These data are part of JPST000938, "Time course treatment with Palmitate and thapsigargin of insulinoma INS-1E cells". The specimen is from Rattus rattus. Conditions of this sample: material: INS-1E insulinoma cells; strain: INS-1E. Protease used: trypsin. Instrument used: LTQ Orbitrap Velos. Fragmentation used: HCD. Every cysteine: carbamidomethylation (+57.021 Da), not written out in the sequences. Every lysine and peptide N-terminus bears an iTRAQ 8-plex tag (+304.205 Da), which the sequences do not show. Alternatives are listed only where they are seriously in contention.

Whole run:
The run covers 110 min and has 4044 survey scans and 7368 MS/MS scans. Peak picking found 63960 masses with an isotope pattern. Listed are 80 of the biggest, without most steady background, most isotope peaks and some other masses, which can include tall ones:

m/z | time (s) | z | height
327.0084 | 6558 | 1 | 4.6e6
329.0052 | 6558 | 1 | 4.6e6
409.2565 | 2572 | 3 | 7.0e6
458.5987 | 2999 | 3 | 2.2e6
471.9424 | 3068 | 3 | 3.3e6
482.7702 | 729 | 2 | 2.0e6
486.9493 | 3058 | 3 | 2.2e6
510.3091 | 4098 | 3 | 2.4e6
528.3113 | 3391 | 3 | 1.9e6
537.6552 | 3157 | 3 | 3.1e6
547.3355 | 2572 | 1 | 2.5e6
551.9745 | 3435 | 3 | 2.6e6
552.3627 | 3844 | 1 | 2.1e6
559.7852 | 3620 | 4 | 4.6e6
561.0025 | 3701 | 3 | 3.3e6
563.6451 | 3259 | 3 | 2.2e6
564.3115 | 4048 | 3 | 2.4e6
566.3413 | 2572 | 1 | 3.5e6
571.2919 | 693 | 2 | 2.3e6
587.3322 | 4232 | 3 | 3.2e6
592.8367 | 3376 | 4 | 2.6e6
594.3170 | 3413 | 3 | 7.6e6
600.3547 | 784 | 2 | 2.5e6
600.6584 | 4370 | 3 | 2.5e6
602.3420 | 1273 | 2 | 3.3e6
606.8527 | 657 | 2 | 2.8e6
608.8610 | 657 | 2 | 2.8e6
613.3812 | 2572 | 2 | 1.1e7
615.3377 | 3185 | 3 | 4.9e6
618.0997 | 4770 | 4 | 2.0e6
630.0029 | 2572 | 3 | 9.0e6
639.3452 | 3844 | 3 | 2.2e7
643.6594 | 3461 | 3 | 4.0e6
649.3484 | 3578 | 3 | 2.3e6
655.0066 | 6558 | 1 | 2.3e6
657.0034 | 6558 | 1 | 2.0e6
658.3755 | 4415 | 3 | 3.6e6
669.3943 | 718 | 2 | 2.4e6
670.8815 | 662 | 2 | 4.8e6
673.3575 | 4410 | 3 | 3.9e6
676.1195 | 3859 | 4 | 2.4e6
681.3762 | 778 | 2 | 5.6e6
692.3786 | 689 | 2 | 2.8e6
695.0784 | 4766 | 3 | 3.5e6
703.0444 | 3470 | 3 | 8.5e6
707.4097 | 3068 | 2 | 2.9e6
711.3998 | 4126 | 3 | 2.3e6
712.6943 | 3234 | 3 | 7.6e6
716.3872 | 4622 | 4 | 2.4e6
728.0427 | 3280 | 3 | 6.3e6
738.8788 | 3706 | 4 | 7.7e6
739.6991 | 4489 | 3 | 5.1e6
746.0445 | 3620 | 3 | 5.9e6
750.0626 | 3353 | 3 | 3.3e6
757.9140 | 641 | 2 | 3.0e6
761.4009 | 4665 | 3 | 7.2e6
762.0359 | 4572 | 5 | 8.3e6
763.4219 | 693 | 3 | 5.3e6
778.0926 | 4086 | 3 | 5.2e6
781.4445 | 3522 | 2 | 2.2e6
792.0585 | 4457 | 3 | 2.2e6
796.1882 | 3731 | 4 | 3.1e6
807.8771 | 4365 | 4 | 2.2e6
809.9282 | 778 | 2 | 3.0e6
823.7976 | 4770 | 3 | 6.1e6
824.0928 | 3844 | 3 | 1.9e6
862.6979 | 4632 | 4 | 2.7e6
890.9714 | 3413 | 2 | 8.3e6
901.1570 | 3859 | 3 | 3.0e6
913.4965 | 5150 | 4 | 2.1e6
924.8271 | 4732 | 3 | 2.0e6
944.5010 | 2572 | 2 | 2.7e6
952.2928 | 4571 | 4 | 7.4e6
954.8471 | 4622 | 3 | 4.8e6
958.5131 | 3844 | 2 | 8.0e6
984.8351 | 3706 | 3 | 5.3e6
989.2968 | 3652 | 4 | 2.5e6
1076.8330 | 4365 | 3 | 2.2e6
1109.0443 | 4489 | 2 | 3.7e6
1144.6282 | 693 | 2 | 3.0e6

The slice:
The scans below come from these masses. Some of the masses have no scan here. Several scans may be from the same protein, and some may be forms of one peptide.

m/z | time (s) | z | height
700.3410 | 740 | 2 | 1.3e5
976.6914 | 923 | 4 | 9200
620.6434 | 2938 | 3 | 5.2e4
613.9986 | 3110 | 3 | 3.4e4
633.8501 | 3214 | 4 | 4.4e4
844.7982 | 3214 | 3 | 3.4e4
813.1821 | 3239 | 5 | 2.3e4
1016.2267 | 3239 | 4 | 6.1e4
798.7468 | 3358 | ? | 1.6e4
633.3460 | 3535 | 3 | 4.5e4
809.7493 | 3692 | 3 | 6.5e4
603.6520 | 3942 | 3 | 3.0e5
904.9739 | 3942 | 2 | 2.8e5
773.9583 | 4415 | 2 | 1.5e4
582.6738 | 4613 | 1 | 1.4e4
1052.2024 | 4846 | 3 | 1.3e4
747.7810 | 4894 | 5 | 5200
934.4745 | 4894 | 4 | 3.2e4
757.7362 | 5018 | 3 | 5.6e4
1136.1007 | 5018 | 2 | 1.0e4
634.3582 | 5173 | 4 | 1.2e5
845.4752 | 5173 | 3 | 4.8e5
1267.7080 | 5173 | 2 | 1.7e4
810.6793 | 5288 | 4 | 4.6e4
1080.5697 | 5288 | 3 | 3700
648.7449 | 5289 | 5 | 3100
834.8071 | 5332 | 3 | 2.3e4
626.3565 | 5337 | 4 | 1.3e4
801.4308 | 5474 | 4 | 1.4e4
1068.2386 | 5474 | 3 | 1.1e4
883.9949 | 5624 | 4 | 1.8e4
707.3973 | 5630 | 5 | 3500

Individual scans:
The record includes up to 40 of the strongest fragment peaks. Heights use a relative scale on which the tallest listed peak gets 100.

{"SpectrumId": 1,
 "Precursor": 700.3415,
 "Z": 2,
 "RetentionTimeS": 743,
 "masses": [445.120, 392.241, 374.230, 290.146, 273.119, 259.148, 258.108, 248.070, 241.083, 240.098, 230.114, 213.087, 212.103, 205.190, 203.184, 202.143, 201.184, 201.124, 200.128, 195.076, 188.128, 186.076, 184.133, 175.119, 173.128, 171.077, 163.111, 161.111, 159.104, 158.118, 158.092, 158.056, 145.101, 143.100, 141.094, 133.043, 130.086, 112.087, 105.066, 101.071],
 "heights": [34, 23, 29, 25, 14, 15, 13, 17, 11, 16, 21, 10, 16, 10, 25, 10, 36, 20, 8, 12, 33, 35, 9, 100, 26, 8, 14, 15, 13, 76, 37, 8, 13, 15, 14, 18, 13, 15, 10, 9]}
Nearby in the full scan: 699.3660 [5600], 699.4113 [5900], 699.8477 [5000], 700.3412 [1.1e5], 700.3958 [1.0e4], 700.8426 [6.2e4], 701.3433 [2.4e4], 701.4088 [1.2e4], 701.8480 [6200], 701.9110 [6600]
Candidate: SLSCTQEDR
Conf.: 90%
Ions assigned: 101.071 imm Q, 112.087 imm R-NH3, 133.043 imm C(cam), 158.092 y1-NH3, 175.119 y1, 273.119 y2-NH3, 290.146 y2, 392.241 b1

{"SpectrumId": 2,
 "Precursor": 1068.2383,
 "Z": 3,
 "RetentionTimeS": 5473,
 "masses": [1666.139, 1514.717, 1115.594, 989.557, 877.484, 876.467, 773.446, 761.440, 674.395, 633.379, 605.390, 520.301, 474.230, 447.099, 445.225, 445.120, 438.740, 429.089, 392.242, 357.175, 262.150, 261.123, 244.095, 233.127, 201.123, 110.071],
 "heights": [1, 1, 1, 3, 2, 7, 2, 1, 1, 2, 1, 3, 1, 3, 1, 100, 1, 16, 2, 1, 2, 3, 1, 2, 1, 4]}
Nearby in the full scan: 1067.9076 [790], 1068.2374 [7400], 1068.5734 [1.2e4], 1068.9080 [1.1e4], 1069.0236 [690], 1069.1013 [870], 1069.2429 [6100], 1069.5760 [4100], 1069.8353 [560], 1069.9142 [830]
Candidate: SQLQDLVEFPYVNLHNEVVGIIESR
Conf.: 90%
Ions assigned: 110.071 imm H, 262.150 y2, 392.242 b1, 520.301 b2, 605.390 a3, 633.379 b3, 761.440 b4, 773.446 y7, 876.467 b5, 877.484 b5 13C, 989.557 b6, 1115.594 y10

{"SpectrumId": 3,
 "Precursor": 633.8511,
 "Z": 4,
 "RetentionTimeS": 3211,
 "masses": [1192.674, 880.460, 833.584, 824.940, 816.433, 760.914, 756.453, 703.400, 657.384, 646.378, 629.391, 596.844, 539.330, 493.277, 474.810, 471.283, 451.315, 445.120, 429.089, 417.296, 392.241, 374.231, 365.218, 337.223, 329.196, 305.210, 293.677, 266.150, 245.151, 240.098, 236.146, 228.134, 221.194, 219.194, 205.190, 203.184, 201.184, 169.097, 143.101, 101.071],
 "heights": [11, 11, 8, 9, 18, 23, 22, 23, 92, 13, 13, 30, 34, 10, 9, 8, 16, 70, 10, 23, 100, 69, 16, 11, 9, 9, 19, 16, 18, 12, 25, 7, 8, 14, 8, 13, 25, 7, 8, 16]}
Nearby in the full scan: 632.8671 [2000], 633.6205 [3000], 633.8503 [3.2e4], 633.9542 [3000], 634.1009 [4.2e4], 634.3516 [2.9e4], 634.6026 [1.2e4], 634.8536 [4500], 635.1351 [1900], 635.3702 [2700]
Candidate: SPPAVQQDNVDEDLIRK
Conf.: 99%
Ions assigned: 101.071 imm Q, 169.097 internal PA, 228.134 internal VQ, 266.150 internal PPA, 305.210 tag ion, 365.218 internal PPAV, 392.241 b1, 417.296 y4++, 451.315 y1, 471.283 b2-H2O, 474.810 y5++, 493.277 internal PPAVQ, 539.330 y6++, 596.844 y7++, 629.391 a4, 646.378 y8++, 657.384 b4, 703.400 y9++, 756.453 b5, 760.914 y10++, 816.433 y11-NH3++, 824.940 y11++, 833.584 y4, 880.460 y12-NH3++, 1192.674 y7

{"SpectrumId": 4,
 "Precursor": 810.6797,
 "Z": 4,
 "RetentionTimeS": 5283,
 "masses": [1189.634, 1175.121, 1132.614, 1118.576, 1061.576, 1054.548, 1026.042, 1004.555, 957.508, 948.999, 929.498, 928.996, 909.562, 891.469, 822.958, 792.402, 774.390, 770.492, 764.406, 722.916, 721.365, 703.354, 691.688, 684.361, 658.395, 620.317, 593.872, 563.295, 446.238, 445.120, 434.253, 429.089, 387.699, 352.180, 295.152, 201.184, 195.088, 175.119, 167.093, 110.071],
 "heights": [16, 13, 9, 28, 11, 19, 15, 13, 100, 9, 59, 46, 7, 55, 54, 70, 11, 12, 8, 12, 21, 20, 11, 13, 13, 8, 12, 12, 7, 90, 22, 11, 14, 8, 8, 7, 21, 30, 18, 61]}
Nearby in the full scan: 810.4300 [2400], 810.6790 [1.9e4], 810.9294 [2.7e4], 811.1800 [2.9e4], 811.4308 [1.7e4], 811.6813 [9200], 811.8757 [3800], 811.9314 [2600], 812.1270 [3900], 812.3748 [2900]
Candidate: EEGTAVLGAGHGPDAEEEFLRQLAGLLR
Conf.: 99%
Ions assigned: 110.071 imm H, 167.093 internal GH-CO, 175.119 y1, 195.088 internal GH, 434.253 b1, 563.295 b2, 593.872 y10++, 620.317 b3, 658.395 y11++, 684.361 y18+++, 721.365 b4, 722.916 y12++, 764.406 a5, 770.492 y7, 774.390 b5-H2O, 792.402 b5, 822.958 y14++, 891.469 b6, 909.562 y8-NH3, 928.996 y16++, 929.498 y16++ 13C, 948.999 y17-NH3++, 957.508 y17++, 1004.555 b7, 1026.042 y18++, 1054.548 y19++, 1061.576 b8, 1118.576 y21++, 1132.614 b9, 1175.121 y22++, 1189.634 b10

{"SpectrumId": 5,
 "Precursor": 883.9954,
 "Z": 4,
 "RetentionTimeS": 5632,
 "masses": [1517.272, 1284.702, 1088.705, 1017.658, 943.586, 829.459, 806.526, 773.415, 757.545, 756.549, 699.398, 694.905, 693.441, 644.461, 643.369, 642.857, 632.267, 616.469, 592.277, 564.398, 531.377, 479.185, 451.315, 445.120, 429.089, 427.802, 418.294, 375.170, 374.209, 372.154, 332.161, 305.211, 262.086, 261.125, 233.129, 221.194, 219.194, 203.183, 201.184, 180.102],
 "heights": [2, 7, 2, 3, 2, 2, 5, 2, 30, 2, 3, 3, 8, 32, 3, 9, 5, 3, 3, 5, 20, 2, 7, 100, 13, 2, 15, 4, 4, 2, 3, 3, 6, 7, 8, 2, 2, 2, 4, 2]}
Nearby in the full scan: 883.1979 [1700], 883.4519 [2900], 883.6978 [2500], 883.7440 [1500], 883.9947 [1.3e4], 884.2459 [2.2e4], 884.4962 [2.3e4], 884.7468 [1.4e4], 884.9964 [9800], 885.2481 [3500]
Candidate: ILLLPYAGNELNM(+15.99)IIM(+15.99)LPDEHIELK
Conf.: 99%
Ions assigned: 233.129 internal PY-CO, 261.125 internal PY, 262.086 internal NM(+15.99), 305.211 tag ion, 332.161 internal PYA, 372.154 internal AGNE, 374.209 internal LPY, 375.170 internal LNM(+15.99), 418.294 b1, 451.315 y1, 479.185 internal PDEH, 531.377 b2, 564.398 y2, 592.277 internal PDEHI, 616.469 a3, 632.267 internal PYAGNE, 642.857 y8++, 643.369 y8++ 13C, 644.461 b3, 693.441 y3, 699.398 y9++, 757.545 b4, 806.526 y4, 829.459 y11++, 943.586 y5, 1017.658 b6, 1088.705 b7, 1284.702 y8

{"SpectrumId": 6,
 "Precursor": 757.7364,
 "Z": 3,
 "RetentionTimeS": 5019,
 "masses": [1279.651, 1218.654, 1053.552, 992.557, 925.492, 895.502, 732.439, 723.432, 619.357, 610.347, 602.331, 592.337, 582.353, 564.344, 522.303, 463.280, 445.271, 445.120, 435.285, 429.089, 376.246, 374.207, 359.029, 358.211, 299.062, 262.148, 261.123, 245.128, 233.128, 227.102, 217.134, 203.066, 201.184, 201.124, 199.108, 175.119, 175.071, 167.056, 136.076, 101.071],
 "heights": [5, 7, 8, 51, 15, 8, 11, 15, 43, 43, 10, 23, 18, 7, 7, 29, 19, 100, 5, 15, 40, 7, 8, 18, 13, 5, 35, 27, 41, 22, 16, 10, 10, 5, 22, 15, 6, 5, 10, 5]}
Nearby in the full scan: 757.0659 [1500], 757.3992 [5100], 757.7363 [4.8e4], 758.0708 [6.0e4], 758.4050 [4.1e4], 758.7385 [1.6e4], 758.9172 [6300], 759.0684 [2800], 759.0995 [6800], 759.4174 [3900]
Candidate: ASFLSDQPEPYLPFLSR
Conf.: 99%
Ions assigned: 101.071 imm Q, 136.076 imm Y, 175.071 internal SD-CO, 175.119 y1, 199.108 internal PE-CO, 201.124 internal LS, 203.066 internal SD, 217.134 internal PF-CO, 227.102 internal PE, 233.128 internal PY-CO, 245.128 internal PF, 261.123 internal PY, 262.148 y2, 358.211 y3-NH3, 374.207 internal PYL, 376.246 b1, 435.285 a2, 445.271 b2-H2O, 463.280 b2, 522.303 y4, 582.353 a3, 592.337 b3-H2O, 602.331 y5-NH3, 610.347 b3, 619.357 y5, 723.432 b4, 732.439 y6, 895.502 y7, 925.492 b6, 992.557 y8, 1053.552 b7, 1218.654 y10, 1279.651 b9

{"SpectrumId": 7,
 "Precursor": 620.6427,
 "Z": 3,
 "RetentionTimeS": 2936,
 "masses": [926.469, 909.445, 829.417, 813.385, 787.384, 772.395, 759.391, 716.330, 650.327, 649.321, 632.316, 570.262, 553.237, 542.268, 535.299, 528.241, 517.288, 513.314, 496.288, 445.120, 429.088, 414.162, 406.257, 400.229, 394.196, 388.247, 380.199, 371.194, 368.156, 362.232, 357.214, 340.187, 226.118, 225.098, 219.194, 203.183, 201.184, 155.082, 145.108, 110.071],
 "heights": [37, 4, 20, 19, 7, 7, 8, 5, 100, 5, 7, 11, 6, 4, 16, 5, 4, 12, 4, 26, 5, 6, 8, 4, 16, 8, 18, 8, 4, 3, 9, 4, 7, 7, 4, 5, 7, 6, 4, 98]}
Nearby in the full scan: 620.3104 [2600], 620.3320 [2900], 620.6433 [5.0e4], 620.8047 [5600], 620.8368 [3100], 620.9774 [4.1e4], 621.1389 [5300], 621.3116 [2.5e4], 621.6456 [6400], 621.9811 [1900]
Candidate: TEDHFPGSGDRPQL
Conf.: 99%
Ions assigned: 110.071 imm H, 155.082 internal PG, 226.118 internal PQ, 340.187 y3-NH3, 357.214 y3, 394.196 b4++, 406.257 b1, 414.162 internal PGSGD, 496.288 y4-NH3, 513.314 y4, 517.288 b2-H2O, 535.299 b2, 570.262 internal PGSGDR, 632.316 b3-H2O, 650.327 b3, 759.391 a4, 772.395 y7, 787.384 b4, 829.417 y8, 909.445 y9-NH3, 926.469 y9

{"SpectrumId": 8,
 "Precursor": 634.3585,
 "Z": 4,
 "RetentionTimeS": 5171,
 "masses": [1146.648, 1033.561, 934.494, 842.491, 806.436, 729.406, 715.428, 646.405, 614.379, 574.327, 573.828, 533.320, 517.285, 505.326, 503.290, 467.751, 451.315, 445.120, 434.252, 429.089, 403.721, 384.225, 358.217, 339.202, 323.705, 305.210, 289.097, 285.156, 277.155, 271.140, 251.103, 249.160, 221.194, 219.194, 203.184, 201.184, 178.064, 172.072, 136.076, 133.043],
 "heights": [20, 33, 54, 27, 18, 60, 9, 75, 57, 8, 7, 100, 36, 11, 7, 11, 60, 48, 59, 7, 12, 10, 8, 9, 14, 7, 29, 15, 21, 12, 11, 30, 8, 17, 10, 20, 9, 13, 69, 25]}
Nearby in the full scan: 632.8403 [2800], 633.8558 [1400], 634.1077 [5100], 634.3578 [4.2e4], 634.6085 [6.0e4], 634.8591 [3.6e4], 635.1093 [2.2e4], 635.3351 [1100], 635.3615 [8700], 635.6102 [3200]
Candidate: EVICQVLYLGNVIDYK
Conf.: 99%
Ions assigned: 133.043 imm C(cam), 136.076 imm Y, 172.072 internal GN, 249.160 internal LY-CO, 271.140 internal GNV, 277.155 internal LY, 285.156 internal LGN, 289.097 internal CQ, 305.210 tag ion, 384.225 internal LGNV, 434.252 b1, 451.315 y1, 505.326 a2, 533.320 b2, 614.379 y2, 646.405 b3, 729.406 y3, 806.436 b4, 842.491 y4, 934.494 b5, 1033.561 b6, 1146.648 b7

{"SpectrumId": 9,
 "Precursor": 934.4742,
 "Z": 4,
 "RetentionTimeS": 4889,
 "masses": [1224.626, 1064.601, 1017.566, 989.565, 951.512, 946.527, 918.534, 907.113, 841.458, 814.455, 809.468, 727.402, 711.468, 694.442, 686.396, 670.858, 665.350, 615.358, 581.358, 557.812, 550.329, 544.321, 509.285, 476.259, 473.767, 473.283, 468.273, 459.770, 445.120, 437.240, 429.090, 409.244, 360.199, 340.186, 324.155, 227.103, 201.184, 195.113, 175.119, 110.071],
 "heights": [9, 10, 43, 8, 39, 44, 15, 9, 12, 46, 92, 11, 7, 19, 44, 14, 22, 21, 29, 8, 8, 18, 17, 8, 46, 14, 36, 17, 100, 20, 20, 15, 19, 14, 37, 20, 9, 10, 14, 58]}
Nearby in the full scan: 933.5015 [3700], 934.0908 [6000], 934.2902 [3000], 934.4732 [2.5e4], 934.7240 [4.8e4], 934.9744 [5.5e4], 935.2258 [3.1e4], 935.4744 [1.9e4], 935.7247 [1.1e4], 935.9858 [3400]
Candidate: YLLDHAPPEILDAVEENGETCLHQAAALGQR
Conf.: 99%
Ions assigned: 110.071 imm H, 175.119 y1, 195.113 internal PP, 227.103 internal PE, 324.155 internal PPE, 340.186 internal PEI, 360.199 y3, 437.240 internal PPEI, 468.273 b1, 473.283 y4, 473.767 b5++, 476.259 y9++, 509.285 b6++, 544.321 y5, 550.329 internal PPEIL, 557.812 b7++, 581.358 b2, 615.358 y6, 665.350 internal PPEILD, 670.858 b9++, 686.396 y7, 694.442 b3, 727.402 b10++, 809.468 b4, 814.455 y8, 841.458 b12++, 918.534 a5, 946.527 b5, 951.512 y9, 989.565 a6, 1017.566 b6, 1064.601 y10, 1224.626 y11

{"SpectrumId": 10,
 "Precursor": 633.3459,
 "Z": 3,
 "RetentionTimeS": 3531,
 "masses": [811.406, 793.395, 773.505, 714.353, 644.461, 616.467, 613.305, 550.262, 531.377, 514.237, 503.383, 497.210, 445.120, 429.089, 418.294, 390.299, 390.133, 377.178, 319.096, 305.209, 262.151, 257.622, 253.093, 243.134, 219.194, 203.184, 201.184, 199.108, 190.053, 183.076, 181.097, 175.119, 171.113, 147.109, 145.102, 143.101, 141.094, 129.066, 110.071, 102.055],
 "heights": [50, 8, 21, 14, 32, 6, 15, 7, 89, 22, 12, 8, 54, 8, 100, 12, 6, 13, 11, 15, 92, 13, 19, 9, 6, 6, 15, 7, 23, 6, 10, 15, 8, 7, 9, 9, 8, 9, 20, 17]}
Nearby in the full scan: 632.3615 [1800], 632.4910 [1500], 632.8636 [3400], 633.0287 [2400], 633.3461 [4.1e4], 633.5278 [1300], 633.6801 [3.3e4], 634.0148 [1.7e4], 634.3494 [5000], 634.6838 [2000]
Candidate: LLLEAGADPTVHDSR
Conf.: 99%
Ions assigned: 102.055 imm E, 110.071 imm H, 129.066 internal AG, 171.113 internal PT-CO, 175.119 y1, 181.097 internal PT-H2O, 199.108 internal PT, 243.134 internal LE, 253.093 internal HD, 257.622 y4++, 262.151 y2, 305.209 tag ion, 377.178 y3, 390.299 a1, 418.294 b1, 497.210 y4-NH3, 503.383 a2, 514.237 y4, 531.377 b2, 550.262 internal PTVHD, 613.305 y5, 616.467 a3, 644.461 b3, 714.353 y6, 773.505 b4, 793.395 y7-H2O, 811.406 y7

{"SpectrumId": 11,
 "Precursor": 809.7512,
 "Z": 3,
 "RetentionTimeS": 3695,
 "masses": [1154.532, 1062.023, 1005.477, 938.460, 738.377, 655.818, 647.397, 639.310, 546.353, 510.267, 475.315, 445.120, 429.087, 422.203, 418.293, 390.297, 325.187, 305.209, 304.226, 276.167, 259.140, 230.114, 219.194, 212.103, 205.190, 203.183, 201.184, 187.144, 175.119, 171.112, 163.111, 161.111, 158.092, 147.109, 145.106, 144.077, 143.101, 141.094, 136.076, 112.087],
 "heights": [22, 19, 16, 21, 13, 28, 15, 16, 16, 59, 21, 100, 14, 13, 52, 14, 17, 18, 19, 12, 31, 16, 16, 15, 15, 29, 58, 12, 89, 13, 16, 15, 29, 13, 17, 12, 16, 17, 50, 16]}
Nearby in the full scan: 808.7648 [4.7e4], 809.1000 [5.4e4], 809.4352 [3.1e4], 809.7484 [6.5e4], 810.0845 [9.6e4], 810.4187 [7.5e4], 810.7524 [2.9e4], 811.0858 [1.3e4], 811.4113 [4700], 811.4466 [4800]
Candidate: LGATLANGDRSEEAVEAYTR
Conf.: 99%
Ions assigned: 112.087 imm R-NH3, 136.076 imm Y, 158.092 y1-NH3, 171.112 internal AV, 175.119 y1, 212.103 internal GAT-H2O, 230.114 internal GAT, 259.140 y2-NH3, 276.167 y2, 305.209 tag ion, 390.297 a1, 418.293 b1, 422.203 y3-NH3, 475.315 b2, 510.267 y4, 546.353 b3, 639.310 y5, 647.397 b4, 655.818 y11++, 738.377 y6, 938.460 y8, 1005.477 y19++, 1154.532 y10

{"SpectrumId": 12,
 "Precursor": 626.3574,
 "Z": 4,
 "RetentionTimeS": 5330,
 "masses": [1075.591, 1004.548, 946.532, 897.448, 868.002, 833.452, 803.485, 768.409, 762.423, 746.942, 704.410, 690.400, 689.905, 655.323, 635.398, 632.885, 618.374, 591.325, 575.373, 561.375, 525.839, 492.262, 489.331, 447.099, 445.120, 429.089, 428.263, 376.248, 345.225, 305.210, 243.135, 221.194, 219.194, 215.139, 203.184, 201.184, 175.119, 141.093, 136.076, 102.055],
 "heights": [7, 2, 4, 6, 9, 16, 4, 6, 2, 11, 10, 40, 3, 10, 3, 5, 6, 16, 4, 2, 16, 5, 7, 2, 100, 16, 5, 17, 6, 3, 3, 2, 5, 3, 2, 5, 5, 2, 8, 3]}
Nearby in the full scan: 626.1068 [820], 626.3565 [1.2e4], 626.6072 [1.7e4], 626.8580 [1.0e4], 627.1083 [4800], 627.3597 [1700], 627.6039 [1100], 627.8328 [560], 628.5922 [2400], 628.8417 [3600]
Candidate: AIEKVDDLLELYM(+15.99)GIR
Conf.: 99%
Ions assigned: 102.055 imm E, 136.076 imm Y, 175.119 y1, 215.139 internal IE-CO, 243.135 internal IE, 305.210 tag ion, 345.225 y3, 376.248 b1, 428.263 y4-CH4SO, 489.331 b2, 492.262 y4, 525.839 b4++, 575.373 b5++, 591.325 y5-CH4SO, 618.374 b3, 632.885 b6++, 655.323 y5, 690.400 b7++, 704.410 y6-CH4SO, 746.942 b8++, 762.423 internal KVDD, 768.409 y6, 803.485 b9++, 833.452 y7-CH4SO, 868.002 b10++, 897.448 y7, 946.532 y8-CH4SO

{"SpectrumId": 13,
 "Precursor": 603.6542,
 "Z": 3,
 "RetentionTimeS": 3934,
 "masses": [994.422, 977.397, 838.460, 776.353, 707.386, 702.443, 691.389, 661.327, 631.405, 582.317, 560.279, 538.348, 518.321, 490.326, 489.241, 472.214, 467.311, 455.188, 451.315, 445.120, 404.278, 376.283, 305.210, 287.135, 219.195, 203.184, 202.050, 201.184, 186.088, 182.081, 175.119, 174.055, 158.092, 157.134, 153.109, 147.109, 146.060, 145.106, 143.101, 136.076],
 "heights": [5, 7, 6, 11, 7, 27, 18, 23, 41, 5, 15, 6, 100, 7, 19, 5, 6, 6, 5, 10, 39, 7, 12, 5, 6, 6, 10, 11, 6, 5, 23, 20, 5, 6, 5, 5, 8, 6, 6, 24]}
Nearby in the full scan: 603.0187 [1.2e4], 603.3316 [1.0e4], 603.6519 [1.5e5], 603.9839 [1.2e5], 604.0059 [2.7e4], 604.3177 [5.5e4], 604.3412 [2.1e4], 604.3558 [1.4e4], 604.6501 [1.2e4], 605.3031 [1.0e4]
Candidate: VNLAIW(+31.99)DTAGQER
Conf.: 90%
Ions assigned: 158.092 y1-NH3, 175.119 y1, 186.088 internal GQ, 287.135 y2-NH3, 305.210 tag ion, 376.283 a1, 404.278 b1, 472.214 y4-NH3, 489.241 y4, 490.326 a2, 518.321 b2, 560.279 y5, 631.405 b3, 661.327 y6, 702.443 b4, 776.353 y7, 977.397 y8-NH3, 994.422 y8

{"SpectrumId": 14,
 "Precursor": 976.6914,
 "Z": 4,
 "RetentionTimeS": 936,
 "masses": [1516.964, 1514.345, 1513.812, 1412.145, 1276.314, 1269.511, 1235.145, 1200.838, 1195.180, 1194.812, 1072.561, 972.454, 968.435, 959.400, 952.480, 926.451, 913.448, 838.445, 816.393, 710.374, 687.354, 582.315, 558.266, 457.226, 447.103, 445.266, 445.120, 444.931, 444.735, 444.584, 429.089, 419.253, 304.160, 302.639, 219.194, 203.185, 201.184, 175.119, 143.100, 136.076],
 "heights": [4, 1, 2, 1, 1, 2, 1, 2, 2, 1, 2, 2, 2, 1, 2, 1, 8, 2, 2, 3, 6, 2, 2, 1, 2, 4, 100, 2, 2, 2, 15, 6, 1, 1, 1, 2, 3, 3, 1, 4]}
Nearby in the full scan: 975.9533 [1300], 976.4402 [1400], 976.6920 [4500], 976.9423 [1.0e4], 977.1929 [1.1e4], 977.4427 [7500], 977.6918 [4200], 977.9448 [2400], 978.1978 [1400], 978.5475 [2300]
Candidate: unidentified

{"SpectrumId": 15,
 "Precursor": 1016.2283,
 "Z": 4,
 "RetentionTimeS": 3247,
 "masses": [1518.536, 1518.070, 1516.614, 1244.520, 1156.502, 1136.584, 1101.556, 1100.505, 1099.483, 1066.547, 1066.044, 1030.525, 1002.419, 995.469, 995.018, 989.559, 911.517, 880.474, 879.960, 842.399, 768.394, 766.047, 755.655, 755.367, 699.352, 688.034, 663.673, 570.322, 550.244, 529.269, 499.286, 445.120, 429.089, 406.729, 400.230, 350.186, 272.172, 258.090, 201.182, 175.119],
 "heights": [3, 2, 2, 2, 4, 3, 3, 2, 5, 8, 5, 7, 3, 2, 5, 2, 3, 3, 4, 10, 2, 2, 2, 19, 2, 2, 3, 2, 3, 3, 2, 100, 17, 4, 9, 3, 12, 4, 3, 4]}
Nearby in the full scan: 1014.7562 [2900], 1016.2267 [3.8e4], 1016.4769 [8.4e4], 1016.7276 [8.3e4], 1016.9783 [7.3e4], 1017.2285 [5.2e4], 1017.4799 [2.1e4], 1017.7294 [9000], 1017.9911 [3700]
Candidate: GHAELVCLSGPHPVTEAAASEGAGTDSGPCSPEEQPR
Conf.: 99%
Ions assigned: 175.119 y1, 258.090 internal PC, 272.172 y2, 350.186 b4++, 400.230 y3, 406.729 b5++, 499.286 b2, 529.269 y4, 550.244 y9++, 570.322 b3, 663.673 b16+++, 699.352 b4, 755.367 y6, 842.399 y7, 879.960 b14++, 880.474 b14++ 13C, 911.517 b6, 995.018 b16++, 1002.419 y8, 1030.525 b17++, 1066.044 b18++, 1066.547 b18++ 13C, 1099.483 y9, 1100.505 y9 13C, 1101.556 b19++, 1156.502 y10, 1516.614 y14

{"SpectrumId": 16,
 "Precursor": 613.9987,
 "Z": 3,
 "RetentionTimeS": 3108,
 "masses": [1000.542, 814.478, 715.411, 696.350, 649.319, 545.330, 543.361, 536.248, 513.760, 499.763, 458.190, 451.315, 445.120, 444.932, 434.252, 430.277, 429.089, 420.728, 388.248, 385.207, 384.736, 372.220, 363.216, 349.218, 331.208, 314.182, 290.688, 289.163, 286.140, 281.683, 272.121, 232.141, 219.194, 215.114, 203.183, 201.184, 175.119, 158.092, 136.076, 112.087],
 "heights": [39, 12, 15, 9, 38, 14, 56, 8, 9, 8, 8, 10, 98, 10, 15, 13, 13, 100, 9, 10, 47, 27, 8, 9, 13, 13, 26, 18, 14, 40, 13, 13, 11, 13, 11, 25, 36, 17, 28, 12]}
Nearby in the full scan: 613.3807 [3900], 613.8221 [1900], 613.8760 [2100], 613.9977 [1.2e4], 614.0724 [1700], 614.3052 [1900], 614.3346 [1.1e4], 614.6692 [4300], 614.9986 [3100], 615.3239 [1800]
Candidate: TRYN(+0.98)GEVGDIVVGR
Conf.: 99%
Ions assigned: 112.087 imm R-NH3, 136.076 imm Y, 158.092 y1-NH3, 175.119 y1, 215.114 y2-NH3, 232.141 y2, 272.121 internal VGD, 281.683 b2++, 286.140 internal GEV, 314.182 y3-NH3, 331.208 y3, 363.216 b3++, 385.207 internal VGDI, 420.728 b4++, 430.277 y4, 513.760 b6++, 543.361 y5, 545.330 b2-NH3, 649.319 b9++, 715.411 y7, 814.478 y8, 1000.542 y10

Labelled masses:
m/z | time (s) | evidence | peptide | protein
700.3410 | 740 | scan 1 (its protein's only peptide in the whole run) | SLSCTQEDR | Slc9a7 (rests on one peptide)
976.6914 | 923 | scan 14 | not assigned | -
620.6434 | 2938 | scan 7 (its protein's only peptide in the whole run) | TEDHFPGSGDRPQL | Bloc1s4 (rests on one peptide)
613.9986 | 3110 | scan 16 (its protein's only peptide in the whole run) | TRYN(+0.98)GEVGDIVVGR | Exosc2 (rests on one peptide)
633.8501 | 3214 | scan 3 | SPPAVQQDNVDEDLIRK | Uba1
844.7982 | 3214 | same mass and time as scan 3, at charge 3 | SPPAVQQDNVDEDLIRK | Uba1
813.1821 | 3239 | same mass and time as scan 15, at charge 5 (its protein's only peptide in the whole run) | GHAELVCLSGPHPVTEAAASEGAGTDSGPCSPEEQPR | Ovca2 (rests on one peptide)
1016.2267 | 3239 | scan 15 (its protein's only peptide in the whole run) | GHAELVCLSGPHPVTEAAASEGAGTDSGPCSPEEQPR | Ovca2 (rests on one peptide)
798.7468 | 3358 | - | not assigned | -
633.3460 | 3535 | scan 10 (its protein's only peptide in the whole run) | LLLEAGADPTVHDSR | Ankzf1 (rests on one peptide)
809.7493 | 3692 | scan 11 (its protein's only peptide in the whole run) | LGATLANGDRSEEAVEAYTR | Pex5l (rests on one peptide)
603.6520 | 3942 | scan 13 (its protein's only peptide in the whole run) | VNLAIW(+31.99)DTAGQER | Rab21 (rests on one peptide)
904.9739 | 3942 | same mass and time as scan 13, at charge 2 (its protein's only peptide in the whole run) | VNLAIW(+31.99)DTAGQER | Rab21 (rests on one peptide)
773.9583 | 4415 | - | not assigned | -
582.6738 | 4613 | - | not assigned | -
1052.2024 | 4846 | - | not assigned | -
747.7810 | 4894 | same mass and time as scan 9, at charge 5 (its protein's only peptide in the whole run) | YLLDHAPPEILDAVEENGETCLHQAAALGQR | Dgkz (rests on one peptide)
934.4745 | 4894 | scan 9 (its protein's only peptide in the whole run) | YLLDHAPPEILDAVEENGETCLHQAAALGQR | Dgkz (rests on one peptide)
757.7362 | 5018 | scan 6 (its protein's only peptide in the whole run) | ASFLSDQPEPYLPFLSR | Dennd5b (rests on one peptide)
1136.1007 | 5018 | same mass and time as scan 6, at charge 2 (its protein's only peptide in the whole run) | ASFLSDQPEPYLPFLSR | Dennd5b (rests on one peptide)
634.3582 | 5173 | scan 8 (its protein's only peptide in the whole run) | EVICQVLYLGNVIDYK | Cd200 (rests on one peptide)
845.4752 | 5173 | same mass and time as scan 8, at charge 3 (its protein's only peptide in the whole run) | EVICQVLYLGNVIDYK | Cd200 (rests on one peptide)
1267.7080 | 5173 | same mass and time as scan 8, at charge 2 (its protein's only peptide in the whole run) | EVICQVLYLGNVIDYK | Cd200 (rests on one peptide)
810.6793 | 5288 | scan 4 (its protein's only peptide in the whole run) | EEGTAVLGAGHGPDAEEEFLRQLAGLLR | Fam98c (rests on one peptide)
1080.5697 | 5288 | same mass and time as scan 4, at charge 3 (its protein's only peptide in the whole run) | EEGTAVLGAGHGPDAEEEFLRQLAGLLR | Fam98c (rests on one peptide)
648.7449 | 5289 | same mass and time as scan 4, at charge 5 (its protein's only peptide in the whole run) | EEGTAVLGAGHGPDAEEEFLRQLAGLLR | Fam98c (rests on one peptide)
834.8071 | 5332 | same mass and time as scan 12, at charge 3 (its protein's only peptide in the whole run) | AIEKVDDLLELYM(+15.99)GIR | Gipc2 (rests on one peptide)
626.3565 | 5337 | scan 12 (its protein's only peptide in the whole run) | AIEKVDDLLELYM(+15.99)GIR | Gipc2 (rests on one peptide)
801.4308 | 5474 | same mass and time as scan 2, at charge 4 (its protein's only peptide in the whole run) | SQLQDLVEFPYVNLHNEVVGIIESR | Nup160 (rests on one peptide)
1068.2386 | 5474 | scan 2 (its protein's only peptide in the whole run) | SQLQDLVEFPYVNLHNEVVGIIESR | Nup160 (rests on one peptide)
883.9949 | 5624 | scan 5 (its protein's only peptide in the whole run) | ILLLPYAGNELNM(+15.99)IIM(+15.99)LPDEHIELK | Serpinb6a (rests on one peptide)
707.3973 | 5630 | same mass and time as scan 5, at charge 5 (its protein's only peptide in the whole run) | ILLLPYAGNELNM(+15.99)IIM(+15.99)LPDEHIELK | Serpinb6a (rests on one peptide)